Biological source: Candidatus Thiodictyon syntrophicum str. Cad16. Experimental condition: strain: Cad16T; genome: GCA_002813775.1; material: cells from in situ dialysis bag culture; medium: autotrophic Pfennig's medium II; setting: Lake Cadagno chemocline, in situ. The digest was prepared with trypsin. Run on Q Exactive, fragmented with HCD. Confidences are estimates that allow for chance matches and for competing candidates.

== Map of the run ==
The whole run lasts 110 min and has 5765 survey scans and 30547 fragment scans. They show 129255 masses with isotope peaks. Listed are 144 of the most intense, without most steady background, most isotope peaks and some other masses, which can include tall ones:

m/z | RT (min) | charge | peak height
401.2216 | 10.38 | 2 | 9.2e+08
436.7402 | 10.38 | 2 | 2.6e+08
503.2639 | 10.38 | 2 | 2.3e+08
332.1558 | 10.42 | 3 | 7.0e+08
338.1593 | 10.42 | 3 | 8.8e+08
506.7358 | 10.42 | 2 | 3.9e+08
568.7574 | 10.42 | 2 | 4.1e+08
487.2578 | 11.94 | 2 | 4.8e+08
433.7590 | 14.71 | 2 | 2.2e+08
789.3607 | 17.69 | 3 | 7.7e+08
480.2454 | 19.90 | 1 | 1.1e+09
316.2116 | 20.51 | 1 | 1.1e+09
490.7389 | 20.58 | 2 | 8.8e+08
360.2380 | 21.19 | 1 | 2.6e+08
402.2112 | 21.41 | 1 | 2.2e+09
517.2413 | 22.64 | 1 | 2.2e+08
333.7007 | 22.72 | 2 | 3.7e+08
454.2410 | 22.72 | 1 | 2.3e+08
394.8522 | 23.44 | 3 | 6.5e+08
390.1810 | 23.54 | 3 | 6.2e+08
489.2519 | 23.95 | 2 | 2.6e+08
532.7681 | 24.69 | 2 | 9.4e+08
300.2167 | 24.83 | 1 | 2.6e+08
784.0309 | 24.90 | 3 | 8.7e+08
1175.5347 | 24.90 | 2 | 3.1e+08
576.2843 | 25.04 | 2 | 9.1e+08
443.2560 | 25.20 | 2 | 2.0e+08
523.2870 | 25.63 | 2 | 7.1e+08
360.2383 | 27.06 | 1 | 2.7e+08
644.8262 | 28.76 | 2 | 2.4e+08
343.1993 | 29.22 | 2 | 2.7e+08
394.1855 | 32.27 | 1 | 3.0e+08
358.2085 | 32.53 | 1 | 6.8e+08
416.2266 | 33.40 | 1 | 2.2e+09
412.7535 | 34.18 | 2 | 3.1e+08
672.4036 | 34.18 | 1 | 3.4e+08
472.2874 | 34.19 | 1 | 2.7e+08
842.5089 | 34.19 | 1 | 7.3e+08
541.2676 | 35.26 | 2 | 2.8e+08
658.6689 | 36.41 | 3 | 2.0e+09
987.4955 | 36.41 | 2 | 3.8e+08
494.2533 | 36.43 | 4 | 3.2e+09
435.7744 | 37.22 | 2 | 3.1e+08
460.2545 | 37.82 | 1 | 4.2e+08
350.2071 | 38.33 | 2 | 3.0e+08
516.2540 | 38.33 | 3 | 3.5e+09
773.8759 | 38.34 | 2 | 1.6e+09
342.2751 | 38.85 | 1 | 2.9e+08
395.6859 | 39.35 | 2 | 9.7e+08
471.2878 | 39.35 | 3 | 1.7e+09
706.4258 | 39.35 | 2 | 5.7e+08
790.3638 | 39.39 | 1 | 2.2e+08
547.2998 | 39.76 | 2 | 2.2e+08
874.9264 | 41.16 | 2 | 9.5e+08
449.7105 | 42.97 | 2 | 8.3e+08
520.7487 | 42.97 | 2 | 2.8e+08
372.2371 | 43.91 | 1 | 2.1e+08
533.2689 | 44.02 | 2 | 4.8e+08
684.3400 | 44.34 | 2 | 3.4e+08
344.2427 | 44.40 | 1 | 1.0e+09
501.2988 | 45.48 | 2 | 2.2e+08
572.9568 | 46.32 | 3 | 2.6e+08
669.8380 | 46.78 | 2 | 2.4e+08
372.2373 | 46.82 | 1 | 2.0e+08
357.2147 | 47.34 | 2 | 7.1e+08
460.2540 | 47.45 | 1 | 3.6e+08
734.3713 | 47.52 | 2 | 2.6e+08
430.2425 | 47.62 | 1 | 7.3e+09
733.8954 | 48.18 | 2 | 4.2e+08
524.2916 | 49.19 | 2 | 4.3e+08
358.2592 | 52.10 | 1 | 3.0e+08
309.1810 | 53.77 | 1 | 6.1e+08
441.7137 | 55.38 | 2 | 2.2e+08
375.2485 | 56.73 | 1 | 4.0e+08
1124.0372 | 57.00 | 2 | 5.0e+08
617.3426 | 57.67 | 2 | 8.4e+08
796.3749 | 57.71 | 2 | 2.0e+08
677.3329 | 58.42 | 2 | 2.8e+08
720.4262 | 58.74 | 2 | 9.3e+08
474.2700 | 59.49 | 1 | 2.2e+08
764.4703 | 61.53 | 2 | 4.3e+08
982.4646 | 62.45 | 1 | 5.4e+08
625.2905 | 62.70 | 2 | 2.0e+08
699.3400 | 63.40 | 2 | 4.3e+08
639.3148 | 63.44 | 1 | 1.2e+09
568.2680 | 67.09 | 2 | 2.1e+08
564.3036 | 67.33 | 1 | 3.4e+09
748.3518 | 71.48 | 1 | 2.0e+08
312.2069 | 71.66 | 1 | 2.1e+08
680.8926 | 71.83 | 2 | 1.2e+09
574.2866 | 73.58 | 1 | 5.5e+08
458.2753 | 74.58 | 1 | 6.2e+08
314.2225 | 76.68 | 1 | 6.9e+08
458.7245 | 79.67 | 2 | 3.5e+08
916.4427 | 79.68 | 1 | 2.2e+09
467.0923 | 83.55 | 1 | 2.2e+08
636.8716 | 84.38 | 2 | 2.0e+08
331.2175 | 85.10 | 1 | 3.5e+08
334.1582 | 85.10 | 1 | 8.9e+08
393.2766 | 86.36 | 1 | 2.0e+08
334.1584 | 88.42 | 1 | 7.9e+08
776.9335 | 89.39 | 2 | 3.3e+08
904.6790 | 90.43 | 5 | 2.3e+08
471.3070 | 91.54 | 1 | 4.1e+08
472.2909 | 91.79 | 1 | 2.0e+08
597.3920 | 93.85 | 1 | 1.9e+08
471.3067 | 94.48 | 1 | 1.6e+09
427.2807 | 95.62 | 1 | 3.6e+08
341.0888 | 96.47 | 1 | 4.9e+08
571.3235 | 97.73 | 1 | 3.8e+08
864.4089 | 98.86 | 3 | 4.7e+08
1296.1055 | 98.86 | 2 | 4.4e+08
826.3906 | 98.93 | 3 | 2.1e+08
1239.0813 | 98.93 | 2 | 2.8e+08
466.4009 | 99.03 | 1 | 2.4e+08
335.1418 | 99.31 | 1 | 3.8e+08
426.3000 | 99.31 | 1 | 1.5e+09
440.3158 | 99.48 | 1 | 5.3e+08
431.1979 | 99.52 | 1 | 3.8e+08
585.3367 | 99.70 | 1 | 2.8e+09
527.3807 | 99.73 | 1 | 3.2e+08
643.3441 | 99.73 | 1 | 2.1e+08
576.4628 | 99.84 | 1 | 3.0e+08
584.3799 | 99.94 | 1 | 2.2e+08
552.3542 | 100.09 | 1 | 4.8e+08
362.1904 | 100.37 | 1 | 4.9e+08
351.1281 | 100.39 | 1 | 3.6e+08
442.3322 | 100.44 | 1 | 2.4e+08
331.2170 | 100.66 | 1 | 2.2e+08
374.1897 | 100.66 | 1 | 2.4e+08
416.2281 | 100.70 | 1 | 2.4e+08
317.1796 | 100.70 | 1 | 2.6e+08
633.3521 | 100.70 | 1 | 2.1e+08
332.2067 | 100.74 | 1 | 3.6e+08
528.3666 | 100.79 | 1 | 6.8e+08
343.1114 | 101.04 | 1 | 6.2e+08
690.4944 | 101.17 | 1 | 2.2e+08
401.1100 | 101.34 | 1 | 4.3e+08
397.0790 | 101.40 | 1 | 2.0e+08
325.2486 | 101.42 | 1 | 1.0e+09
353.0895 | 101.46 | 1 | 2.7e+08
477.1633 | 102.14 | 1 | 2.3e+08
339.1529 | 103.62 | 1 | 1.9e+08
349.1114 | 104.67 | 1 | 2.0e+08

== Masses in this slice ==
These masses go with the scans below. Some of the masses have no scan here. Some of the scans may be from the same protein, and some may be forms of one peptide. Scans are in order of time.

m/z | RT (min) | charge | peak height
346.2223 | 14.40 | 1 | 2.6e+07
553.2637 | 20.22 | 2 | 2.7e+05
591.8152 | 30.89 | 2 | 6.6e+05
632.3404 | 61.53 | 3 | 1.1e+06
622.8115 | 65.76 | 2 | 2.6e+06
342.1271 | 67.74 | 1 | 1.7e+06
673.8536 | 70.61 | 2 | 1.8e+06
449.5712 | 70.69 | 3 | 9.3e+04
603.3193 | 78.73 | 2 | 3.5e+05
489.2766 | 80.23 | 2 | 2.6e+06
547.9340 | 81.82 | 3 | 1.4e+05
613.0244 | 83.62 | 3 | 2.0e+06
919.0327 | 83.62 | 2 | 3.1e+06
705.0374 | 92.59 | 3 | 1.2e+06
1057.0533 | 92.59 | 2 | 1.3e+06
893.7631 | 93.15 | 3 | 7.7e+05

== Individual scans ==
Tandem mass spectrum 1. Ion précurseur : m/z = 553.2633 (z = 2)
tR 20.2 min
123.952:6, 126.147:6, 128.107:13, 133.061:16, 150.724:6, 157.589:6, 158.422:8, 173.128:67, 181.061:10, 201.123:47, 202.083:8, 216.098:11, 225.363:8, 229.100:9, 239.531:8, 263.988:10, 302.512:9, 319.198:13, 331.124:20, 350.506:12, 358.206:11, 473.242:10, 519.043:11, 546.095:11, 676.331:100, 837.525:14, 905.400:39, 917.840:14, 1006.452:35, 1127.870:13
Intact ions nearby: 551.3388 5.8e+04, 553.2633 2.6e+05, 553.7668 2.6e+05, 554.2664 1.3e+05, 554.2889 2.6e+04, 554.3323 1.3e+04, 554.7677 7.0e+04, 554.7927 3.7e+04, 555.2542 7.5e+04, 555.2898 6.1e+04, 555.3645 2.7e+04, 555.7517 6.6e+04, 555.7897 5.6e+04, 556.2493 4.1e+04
Possible identities: {"VTNDPMEATK": "90%"}
Source protein: Urea ABC transporter substrate-binding protein (THSYN_07940, A0A2K8U5Q2, Candidatus Thiodictyon)
Ion assignments: {"676.331": "y6", "173.128": "a2", "201.123": "b2", "905.400": "y8", "1006.452": "y9", "331.124": "internal TND", "319.198": "y3", "216.098": "internal TN", "229.100": "internal PM"}

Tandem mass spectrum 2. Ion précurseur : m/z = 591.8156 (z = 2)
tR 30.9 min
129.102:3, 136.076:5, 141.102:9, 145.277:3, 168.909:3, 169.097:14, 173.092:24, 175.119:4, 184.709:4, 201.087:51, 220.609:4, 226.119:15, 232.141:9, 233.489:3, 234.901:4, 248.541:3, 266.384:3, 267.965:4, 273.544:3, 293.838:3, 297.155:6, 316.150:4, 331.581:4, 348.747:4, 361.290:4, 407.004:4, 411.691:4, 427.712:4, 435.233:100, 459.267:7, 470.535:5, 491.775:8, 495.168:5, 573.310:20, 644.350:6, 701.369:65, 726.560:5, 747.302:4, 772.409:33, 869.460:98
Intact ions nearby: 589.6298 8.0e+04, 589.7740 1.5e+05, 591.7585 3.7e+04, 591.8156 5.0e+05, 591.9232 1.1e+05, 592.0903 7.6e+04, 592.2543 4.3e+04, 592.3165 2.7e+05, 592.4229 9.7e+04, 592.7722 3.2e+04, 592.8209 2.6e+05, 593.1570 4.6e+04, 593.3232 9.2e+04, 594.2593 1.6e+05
Possible identities: {"AELPAGANGVAGR": "99%"}
Source protein: Uncharacterized protein (THSYN_09850, A0A2K8U6N9, Candidatus Thiodictyon)
Ion assignments: {"435.233": "y10++", "869.460": "y10", "701.369": "y8", "201.087": "b2", "772.409": "y9", "173.092": "a2", "573.310": "y6", "226.119": "internal PAG", "169.097": "internal PA", "141.102": "internal PA-CO", "232.141": "y2", "491.775": "y11++", "459.267": "y5", "297.155": "internal PAGA", "644.350": "y7", "175.119": "y1"}

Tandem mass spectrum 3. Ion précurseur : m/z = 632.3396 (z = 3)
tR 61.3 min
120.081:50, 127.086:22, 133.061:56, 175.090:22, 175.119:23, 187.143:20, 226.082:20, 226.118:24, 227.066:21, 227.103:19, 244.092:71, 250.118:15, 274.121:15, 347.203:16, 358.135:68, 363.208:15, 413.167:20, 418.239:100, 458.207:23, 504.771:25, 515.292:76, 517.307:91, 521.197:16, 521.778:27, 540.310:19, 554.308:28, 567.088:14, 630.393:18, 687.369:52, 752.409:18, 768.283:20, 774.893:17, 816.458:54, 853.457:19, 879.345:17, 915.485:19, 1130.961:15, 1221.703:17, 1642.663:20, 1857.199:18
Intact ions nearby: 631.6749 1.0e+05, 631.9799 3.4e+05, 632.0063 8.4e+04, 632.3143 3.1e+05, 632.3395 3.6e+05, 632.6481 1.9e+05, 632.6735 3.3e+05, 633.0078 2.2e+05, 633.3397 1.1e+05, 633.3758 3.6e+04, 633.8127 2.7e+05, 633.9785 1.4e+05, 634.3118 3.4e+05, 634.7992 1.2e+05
Possible identities: {"LSGHPFLTPEGELVAATR": "90%"}
Source protein: Succinyl-diaminopimelate desuccinylase (dapE, A0A2K8U6Y1, Candidatus Thiodictyon)
Ion assignments: {"418.239": "y4", "517.307": "y5", "816.458": "y8", "120.081": "F immonium", "521.778": "y10++", "175.119": "y1", "413.167": "internal PEGE", "853.457": "b8", "630.393": "y6", "752.409": "b7", "347.203": "y3"}

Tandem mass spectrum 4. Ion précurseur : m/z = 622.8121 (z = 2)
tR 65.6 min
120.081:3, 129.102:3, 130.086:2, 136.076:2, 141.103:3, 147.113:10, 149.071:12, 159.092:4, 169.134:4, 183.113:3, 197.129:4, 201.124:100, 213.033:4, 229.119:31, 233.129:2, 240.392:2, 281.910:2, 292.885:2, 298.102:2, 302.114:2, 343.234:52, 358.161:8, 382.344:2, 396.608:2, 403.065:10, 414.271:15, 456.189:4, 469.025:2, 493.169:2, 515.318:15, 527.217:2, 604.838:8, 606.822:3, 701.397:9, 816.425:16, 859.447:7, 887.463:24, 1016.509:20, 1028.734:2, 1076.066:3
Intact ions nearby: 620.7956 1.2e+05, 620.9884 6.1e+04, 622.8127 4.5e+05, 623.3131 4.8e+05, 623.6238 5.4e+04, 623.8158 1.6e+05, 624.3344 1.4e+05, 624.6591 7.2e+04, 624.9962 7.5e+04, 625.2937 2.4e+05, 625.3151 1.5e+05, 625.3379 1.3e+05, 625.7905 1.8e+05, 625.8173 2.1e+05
Possible identities: {"DLEADWTAPVK": "99%"}
Source protein: Urea ABC transporter substrate-binding protein (THSYN_07940, A0A2K8U5Q2, Candidatus Thiodictyon)
Ion assignments: {"201.124": "a2", "343.234": "y3", "229.119": "b2", "887.463": "y8", "1016.509": "y9", "816.425": "y7", "414.271": "y4", "515.318": "y5", "147.113": "y1", "701.397": "y6", "358.161": "b3", "197.129": "internal PV", "159.092": "W immonium", "169.134": "internal PV-CO", "129.102": "y1-H2O", "130.086": "y1-NH3", "302.114": "internal DW"}

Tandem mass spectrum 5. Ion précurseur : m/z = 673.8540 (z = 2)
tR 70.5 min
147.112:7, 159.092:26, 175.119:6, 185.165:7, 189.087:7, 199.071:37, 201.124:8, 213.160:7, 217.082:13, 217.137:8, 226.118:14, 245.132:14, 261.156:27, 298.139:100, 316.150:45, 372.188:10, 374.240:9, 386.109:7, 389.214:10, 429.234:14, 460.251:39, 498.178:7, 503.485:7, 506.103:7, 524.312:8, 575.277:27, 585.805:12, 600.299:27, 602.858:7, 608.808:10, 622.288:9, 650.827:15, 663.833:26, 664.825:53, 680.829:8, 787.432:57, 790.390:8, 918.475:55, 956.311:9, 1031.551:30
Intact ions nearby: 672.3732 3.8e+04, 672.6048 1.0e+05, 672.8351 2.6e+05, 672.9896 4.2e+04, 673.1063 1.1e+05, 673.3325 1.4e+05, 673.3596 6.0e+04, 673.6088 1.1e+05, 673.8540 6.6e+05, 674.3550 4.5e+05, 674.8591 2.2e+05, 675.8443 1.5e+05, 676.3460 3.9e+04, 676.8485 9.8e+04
Possible identities: {"DTVLMLVDAQNK": "99%"}
Source protein: Urea ABC transporter substrate-binding protein (THSYN_07940, A0A2K8U5Q2, Candidatus Thiodictyon)
Ion assignments: {"298.139": "b3-H2O", "787.432": "y7", "918.475": "y8", "316.150": "b3", "460.251": "y4", "199.071": "b2-H2O", "1031.551": "y9", "261.156": "y2", "575.277": "y5", "245.132": "internal LM", "429.234": "b4", "217.082": "b2", "389.214": "y3", "372.188": "y3-NH3", "217.137": "internal LM-CO", "201.124": "internal TV", "189.087": "a2", "147.112": "y1", "185.165": "internal VL-CO", "213.160": "internal VL"}

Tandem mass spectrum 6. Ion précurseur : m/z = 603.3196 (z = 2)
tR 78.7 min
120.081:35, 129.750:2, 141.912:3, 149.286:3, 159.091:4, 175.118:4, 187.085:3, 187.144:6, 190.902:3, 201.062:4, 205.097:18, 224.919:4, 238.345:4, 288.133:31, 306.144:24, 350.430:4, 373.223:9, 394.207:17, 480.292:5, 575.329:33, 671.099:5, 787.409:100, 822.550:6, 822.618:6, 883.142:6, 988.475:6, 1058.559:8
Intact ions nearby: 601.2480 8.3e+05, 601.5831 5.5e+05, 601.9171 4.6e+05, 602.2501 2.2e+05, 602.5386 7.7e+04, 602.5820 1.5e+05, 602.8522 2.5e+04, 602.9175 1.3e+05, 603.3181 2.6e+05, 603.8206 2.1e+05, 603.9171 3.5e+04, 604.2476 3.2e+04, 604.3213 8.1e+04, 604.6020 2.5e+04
Possible identities: {"FGTLPDWTLR": "99%"}
Source protein: DUF4351 domain-containing protein (THSYN_19030, A0A2K8UB99, Candidatus Thiodictyon)
Ion assignments: {"787.409": "y6", "120.081": "F immonium", "575.329": "y4", "288.133": "b3-H2O", "306.144": "b3", "205.097": "b2", "394.207": "y6++", "1058.559": "y9", "175.118": "y1", "159.091": "W immonium", "187.085": "b2-H2O"}

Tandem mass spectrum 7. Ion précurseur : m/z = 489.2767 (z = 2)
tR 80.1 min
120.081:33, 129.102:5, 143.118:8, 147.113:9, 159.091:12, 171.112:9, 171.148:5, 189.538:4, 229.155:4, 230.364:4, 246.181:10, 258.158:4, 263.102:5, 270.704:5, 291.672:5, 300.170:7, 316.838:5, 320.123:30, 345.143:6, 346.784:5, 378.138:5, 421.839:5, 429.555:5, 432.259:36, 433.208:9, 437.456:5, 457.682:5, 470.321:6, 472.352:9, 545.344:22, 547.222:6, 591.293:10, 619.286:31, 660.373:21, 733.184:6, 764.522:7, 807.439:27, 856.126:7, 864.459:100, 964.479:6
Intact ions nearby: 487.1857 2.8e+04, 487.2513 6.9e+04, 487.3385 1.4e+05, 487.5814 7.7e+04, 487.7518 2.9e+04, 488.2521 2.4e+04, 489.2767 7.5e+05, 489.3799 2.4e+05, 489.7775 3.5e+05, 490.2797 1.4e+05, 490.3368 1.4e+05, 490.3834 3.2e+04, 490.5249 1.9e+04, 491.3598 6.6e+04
Possible identities: {"IGFDLWVK": "99%"}
Source protein: Urea ABC transporter substrate-binding protein (THSYN_07940, A0A2K8U5Q2, Candidatus Thiodictyon)
Ion assignments: {"864.459": "y7", "432.259": "y3", "120.081": "F immonium", "320.123": "internal GFD", "807.439": "y6", "545.344": "y4", "660.373": "y5", "159.091": "W immonium", "246.181": "y2", "433.208": "b4", "171.112": "b2", "147.113": "y1", "143.118": "a2", "300.170": "b3-H2O", "129.102": "y1-H2O", "263.102": "internal FD", "229.155": "y2-NH3"}

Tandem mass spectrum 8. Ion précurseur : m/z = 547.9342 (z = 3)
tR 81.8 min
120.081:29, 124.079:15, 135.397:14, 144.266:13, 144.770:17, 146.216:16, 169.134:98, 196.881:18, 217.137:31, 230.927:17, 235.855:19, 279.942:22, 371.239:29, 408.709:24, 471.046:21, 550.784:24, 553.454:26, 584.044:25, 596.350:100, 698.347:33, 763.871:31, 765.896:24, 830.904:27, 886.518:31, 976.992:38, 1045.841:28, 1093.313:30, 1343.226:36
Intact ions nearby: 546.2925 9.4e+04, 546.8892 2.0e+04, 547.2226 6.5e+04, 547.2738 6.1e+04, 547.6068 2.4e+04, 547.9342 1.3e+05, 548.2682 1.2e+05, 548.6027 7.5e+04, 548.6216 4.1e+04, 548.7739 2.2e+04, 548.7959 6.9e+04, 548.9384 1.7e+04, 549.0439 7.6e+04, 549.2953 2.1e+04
Possible identities: not identified

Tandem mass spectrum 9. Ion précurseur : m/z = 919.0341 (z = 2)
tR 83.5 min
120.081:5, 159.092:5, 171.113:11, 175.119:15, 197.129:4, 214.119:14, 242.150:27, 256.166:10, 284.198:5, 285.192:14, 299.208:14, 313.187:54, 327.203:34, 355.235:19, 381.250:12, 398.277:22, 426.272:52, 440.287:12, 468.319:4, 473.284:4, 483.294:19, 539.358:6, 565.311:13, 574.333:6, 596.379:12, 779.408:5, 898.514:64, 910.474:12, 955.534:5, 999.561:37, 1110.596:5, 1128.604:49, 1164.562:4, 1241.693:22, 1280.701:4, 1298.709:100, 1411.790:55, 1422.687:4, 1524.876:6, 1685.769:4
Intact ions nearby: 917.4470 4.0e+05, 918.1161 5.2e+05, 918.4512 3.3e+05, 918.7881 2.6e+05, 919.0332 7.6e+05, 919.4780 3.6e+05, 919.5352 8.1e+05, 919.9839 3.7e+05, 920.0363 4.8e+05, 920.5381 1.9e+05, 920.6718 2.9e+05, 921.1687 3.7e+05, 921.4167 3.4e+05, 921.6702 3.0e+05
Possible identities: {"VAAAIIGLETPNLTGGIAR": "99%"}
Source protein: Urea ABC transporter substrate-binding protein (THSYN_07940, A0A2K8U5Q2, Candidatus Thiodictyon)
Ion assignments: {"1298.709": "y13", "898.514": "y9", "1411.790": "y14", "313.187": "b4", "426.272": "b5", "1128.604": "y11", "999.561": "y10", "327.203": "internal AAAI", "242.150": "b3", "1241.693": "y12", "398.277": "a5", "355.235": "internal AIIG", "175.119": "y1", "214.119": "internal AAA", "285.192": "a4", "596.379": "b7", "171.113": "b2", "256.166": "internal AAI", "574.333": "y6", "539.358": "b6", "1524.876": "y15", "1110.596": "y11-H2O", "284.198": "internal IIG", "1280.701": "y13-H2O", "473.284": "y5"}

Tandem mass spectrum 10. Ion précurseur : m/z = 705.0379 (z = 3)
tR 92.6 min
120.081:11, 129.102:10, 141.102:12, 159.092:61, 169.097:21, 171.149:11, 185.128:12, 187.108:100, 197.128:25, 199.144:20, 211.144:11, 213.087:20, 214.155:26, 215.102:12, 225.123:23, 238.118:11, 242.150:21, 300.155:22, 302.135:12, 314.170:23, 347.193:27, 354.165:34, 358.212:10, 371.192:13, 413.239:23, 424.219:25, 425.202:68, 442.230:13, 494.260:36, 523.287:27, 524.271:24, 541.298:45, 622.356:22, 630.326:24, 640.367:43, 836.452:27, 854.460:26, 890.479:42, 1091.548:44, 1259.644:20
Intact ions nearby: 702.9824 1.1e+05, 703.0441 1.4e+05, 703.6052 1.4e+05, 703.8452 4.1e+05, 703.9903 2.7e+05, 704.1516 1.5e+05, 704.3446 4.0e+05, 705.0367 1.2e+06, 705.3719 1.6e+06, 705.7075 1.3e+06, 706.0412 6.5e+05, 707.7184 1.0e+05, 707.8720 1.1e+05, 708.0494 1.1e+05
Possible identities: {"QLEAVVVDPASNWPLFAEK": "99%"}
Source protein: Urea ABC transporter substrate-binding protein (THSYN_07940, A0A2K8U5Q2, Candidatus Thiodictyon)
Ion assignments: {"187.108": "internal VD-CO", "425.202": "b4-NH3", "159.092": "W immonium", "541.298": "b5", "1091.548": "y9", "640.367": "b6", "890.479": "y7", "494.260": "y4", "354.165": "b3-NH3", "347.193": "y3", "523.287": "b5-H2O", "854.460": "b8", "214.155": "a2", "424.219": "b4-H2O", "630.326": "y11++", "524.271": "b5-NH3", "413.239": "internal LEAV", "314.170": "internal LEA", "225.123": "b2-NH3", "300.155": "internal EAV", "622.356": "b6-H2O", "242.150": "b2", "169.097": "internal PA", "199.144": "internal VV", "213.087": "internal DP", "1259.644": "y11", "442.230": "b4", "371.192": "b3", "141.102": "internal PA-CO", "215.102": "internal VD", "171.149": "internal VV-CO", "120.081": "F immonium", "211.144": "internal PL", "358.212": "internal PLF", "129.102": "y1-H2O"}

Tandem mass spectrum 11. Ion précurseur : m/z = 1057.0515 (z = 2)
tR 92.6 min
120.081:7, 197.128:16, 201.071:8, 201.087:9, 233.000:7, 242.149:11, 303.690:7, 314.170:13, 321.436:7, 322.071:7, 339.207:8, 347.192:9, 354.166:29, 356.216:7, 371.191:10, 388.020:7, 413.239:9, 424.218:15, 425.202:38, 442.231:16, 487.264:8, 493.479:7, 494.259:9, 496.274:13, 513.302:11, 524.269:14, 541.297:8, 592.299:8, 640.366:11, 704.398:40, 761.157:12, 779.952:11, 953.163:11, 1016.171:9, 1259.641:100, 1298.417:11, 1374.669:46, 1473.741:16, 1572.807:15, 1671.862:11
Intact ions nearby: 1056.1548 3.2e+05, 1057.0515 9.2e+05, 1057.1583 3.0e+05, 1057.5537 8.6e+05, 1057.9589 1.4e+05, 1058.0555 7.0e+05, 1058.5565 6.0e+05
The same neutral mass as scan 10, in a different charge state and at about the same time. Shared peaks include that scan's b2, b3, b4, b5, b6, y3, y4 and y11.
Possible identities: {"QLEAVVVDPASNWPLFAEK": "99%"}
Source protein: Urea ABC transporter substrate-binding protein (THSYN_07940, A0A2K8U5Q2, Candidatus Thiodictyon)
Ion assignments: {"1259.641": "y11", "1374.669": "y12", "704.398": "y6", "425.202": "b4-NH3", "354.166": "b3-NH3", "1473.741": "y13", "442.231": "b4", "424.218": "b4-H2O", "1572.807": "y14", "524.269": "b5-NH3", "314.170": "internal LEA", "242.149": "b2", "640.366": "b6", "1671.862": "y15", "513.302": "a5", "371.191": "b3", "494.259": "y4", "201.087": "internal EA", "347.192": "y3", "413.239": "internal LEAV", "541.297": "b5", "120.081": "F immonium"}

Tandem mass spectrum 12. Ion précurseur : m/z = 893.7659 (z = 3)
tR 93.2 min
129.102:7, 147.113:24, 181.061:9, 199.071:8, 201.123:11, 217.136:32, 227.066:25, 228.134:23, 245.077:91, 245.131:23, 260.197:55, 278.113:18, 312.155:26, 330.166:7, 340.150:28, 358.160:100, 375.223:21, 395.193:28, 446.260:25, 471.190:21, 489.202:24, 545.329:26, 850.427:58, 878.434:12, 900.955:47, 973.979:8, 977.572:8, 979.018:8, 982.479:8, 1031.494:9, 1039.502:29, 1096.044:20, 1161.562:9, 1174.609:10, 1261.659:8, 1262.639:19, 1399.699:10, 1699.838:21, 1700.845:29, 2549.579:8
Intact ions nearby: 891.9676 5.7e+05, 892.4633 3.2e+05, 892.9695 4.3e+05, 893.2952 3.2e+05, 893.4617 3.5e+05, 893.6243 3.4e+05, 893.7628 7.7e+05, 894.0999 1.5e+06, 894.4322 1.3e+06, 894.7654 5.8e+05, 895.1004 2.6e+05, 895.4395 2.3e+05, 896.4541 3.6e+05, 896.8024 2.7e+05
Possible identities: {"EDIMINYTPFGHSDWQSIVADIK": "99%"}
Source protein: Urea ABC transporter substrate-binding protein (THSYN_07940, A0A2K8U5Q2, Candidatus Thiodictyon)
Ion assignments: {"358.160": "b3", "245.077": "b2", "850.427": "y15++", "260.197": "y2", "900.955": "y16++", "217.136": "internal IM-CO", "1039.502": "y18++", "1700.845": "y15 isotope", "340.150": "b3-H2O", "545.329": "y5", "227.066": "b2-H2O", "446.260": "y4", "147.113": "y1", "489.202": "b4", "245.131": "internal IM", "228.134": "internal IN", "1699.838": "y15", "471.190": "b4-H2O", "375.223": "y3", "1096.044": "y19++", "278.113": "internal NY", "201.123": "internal SI", "1174.609": "y10", "1161.562": "y20++", "982.479": "y17++", "129.102": "y1-H2O", "330.166": "a3"}

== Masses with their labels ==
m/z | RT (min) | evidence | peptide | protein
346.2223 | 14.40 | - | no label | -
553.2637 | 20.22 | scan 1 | VTNDPMEATK | Urea ABC transporter substrate-binding protein (A0A2K8U5Q2)
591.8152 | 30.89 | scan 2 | AELPAGANGVAGR | Uncharacterized protein (A0A2K8U6N9)
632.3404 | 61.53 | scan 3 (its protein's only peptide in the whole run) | LSGHPFLTPEGELVAATR | dapE (rests on one peptide)
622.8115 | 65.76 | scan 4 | DLEADWTAPVK | Urea ABC transporter substrate-binding protein (A0A2K8U5Q2)
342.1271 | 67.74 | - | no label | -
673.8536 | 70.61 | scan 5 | DTVLMLVDAQNK | Urea ABC transporter substrate-binding protein (A0A2K8U5Q2)
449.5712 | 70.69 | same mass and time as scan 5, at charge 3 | DTVLMLVDAQNK | Urea ABC transporter substrate-binding protein (A0A2K8U5Q2)
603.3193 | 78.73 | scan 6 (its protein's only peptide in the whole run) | FGTLPDWTLR | DUF4351 domain-containing protein (A0A2K8UB99) (rests on one peptide)
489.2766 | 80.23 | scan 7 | IGFDLWVK | Urea ABC transporter substrate-binding protein (A0A2K8U5Q2)
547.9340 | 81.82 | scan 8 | no label | -
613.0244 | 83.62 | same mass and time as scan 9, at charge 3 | VAAAIIGLETPNLTGGIAR | Urea ABC transporter substrate-binding protein (A0A2K8U5Q2)
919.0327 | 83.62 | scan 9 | VAAAIIGLETPNLTGGIAR | Urea ABC transporter substrate-binding protein (A0A2K8U5Q2)
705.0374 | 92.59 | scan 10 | QLEAVVVDPASNWPLFAEK | Urea ABC transporter substrate-binding protein (A0A2K8U5Q2)
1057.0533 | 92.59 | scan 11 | QLEAVVVDPASNWPLFAEK | Urea ABC transporter substrate-binding protein (A0A2K8U5Q2)
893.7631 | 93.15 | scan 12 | EDIMINYTPFGHSDWQSIVADIK | Urea ABC transporter substrate-binding protein (A0A2K8U5Q2)

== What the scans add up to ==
- Scans 1, 4, 5, 7, 9, 10, 11 and 12: 7 peptides of Urea ABC transporter substrate-binding protein (THSYN_07940, A0A2K8U5Q2, Candidatus Thiodictyon). These scans cover residues 54-65, 73-91, 198-220, 312-329, 342-360 and 406-416 of its 434 residues.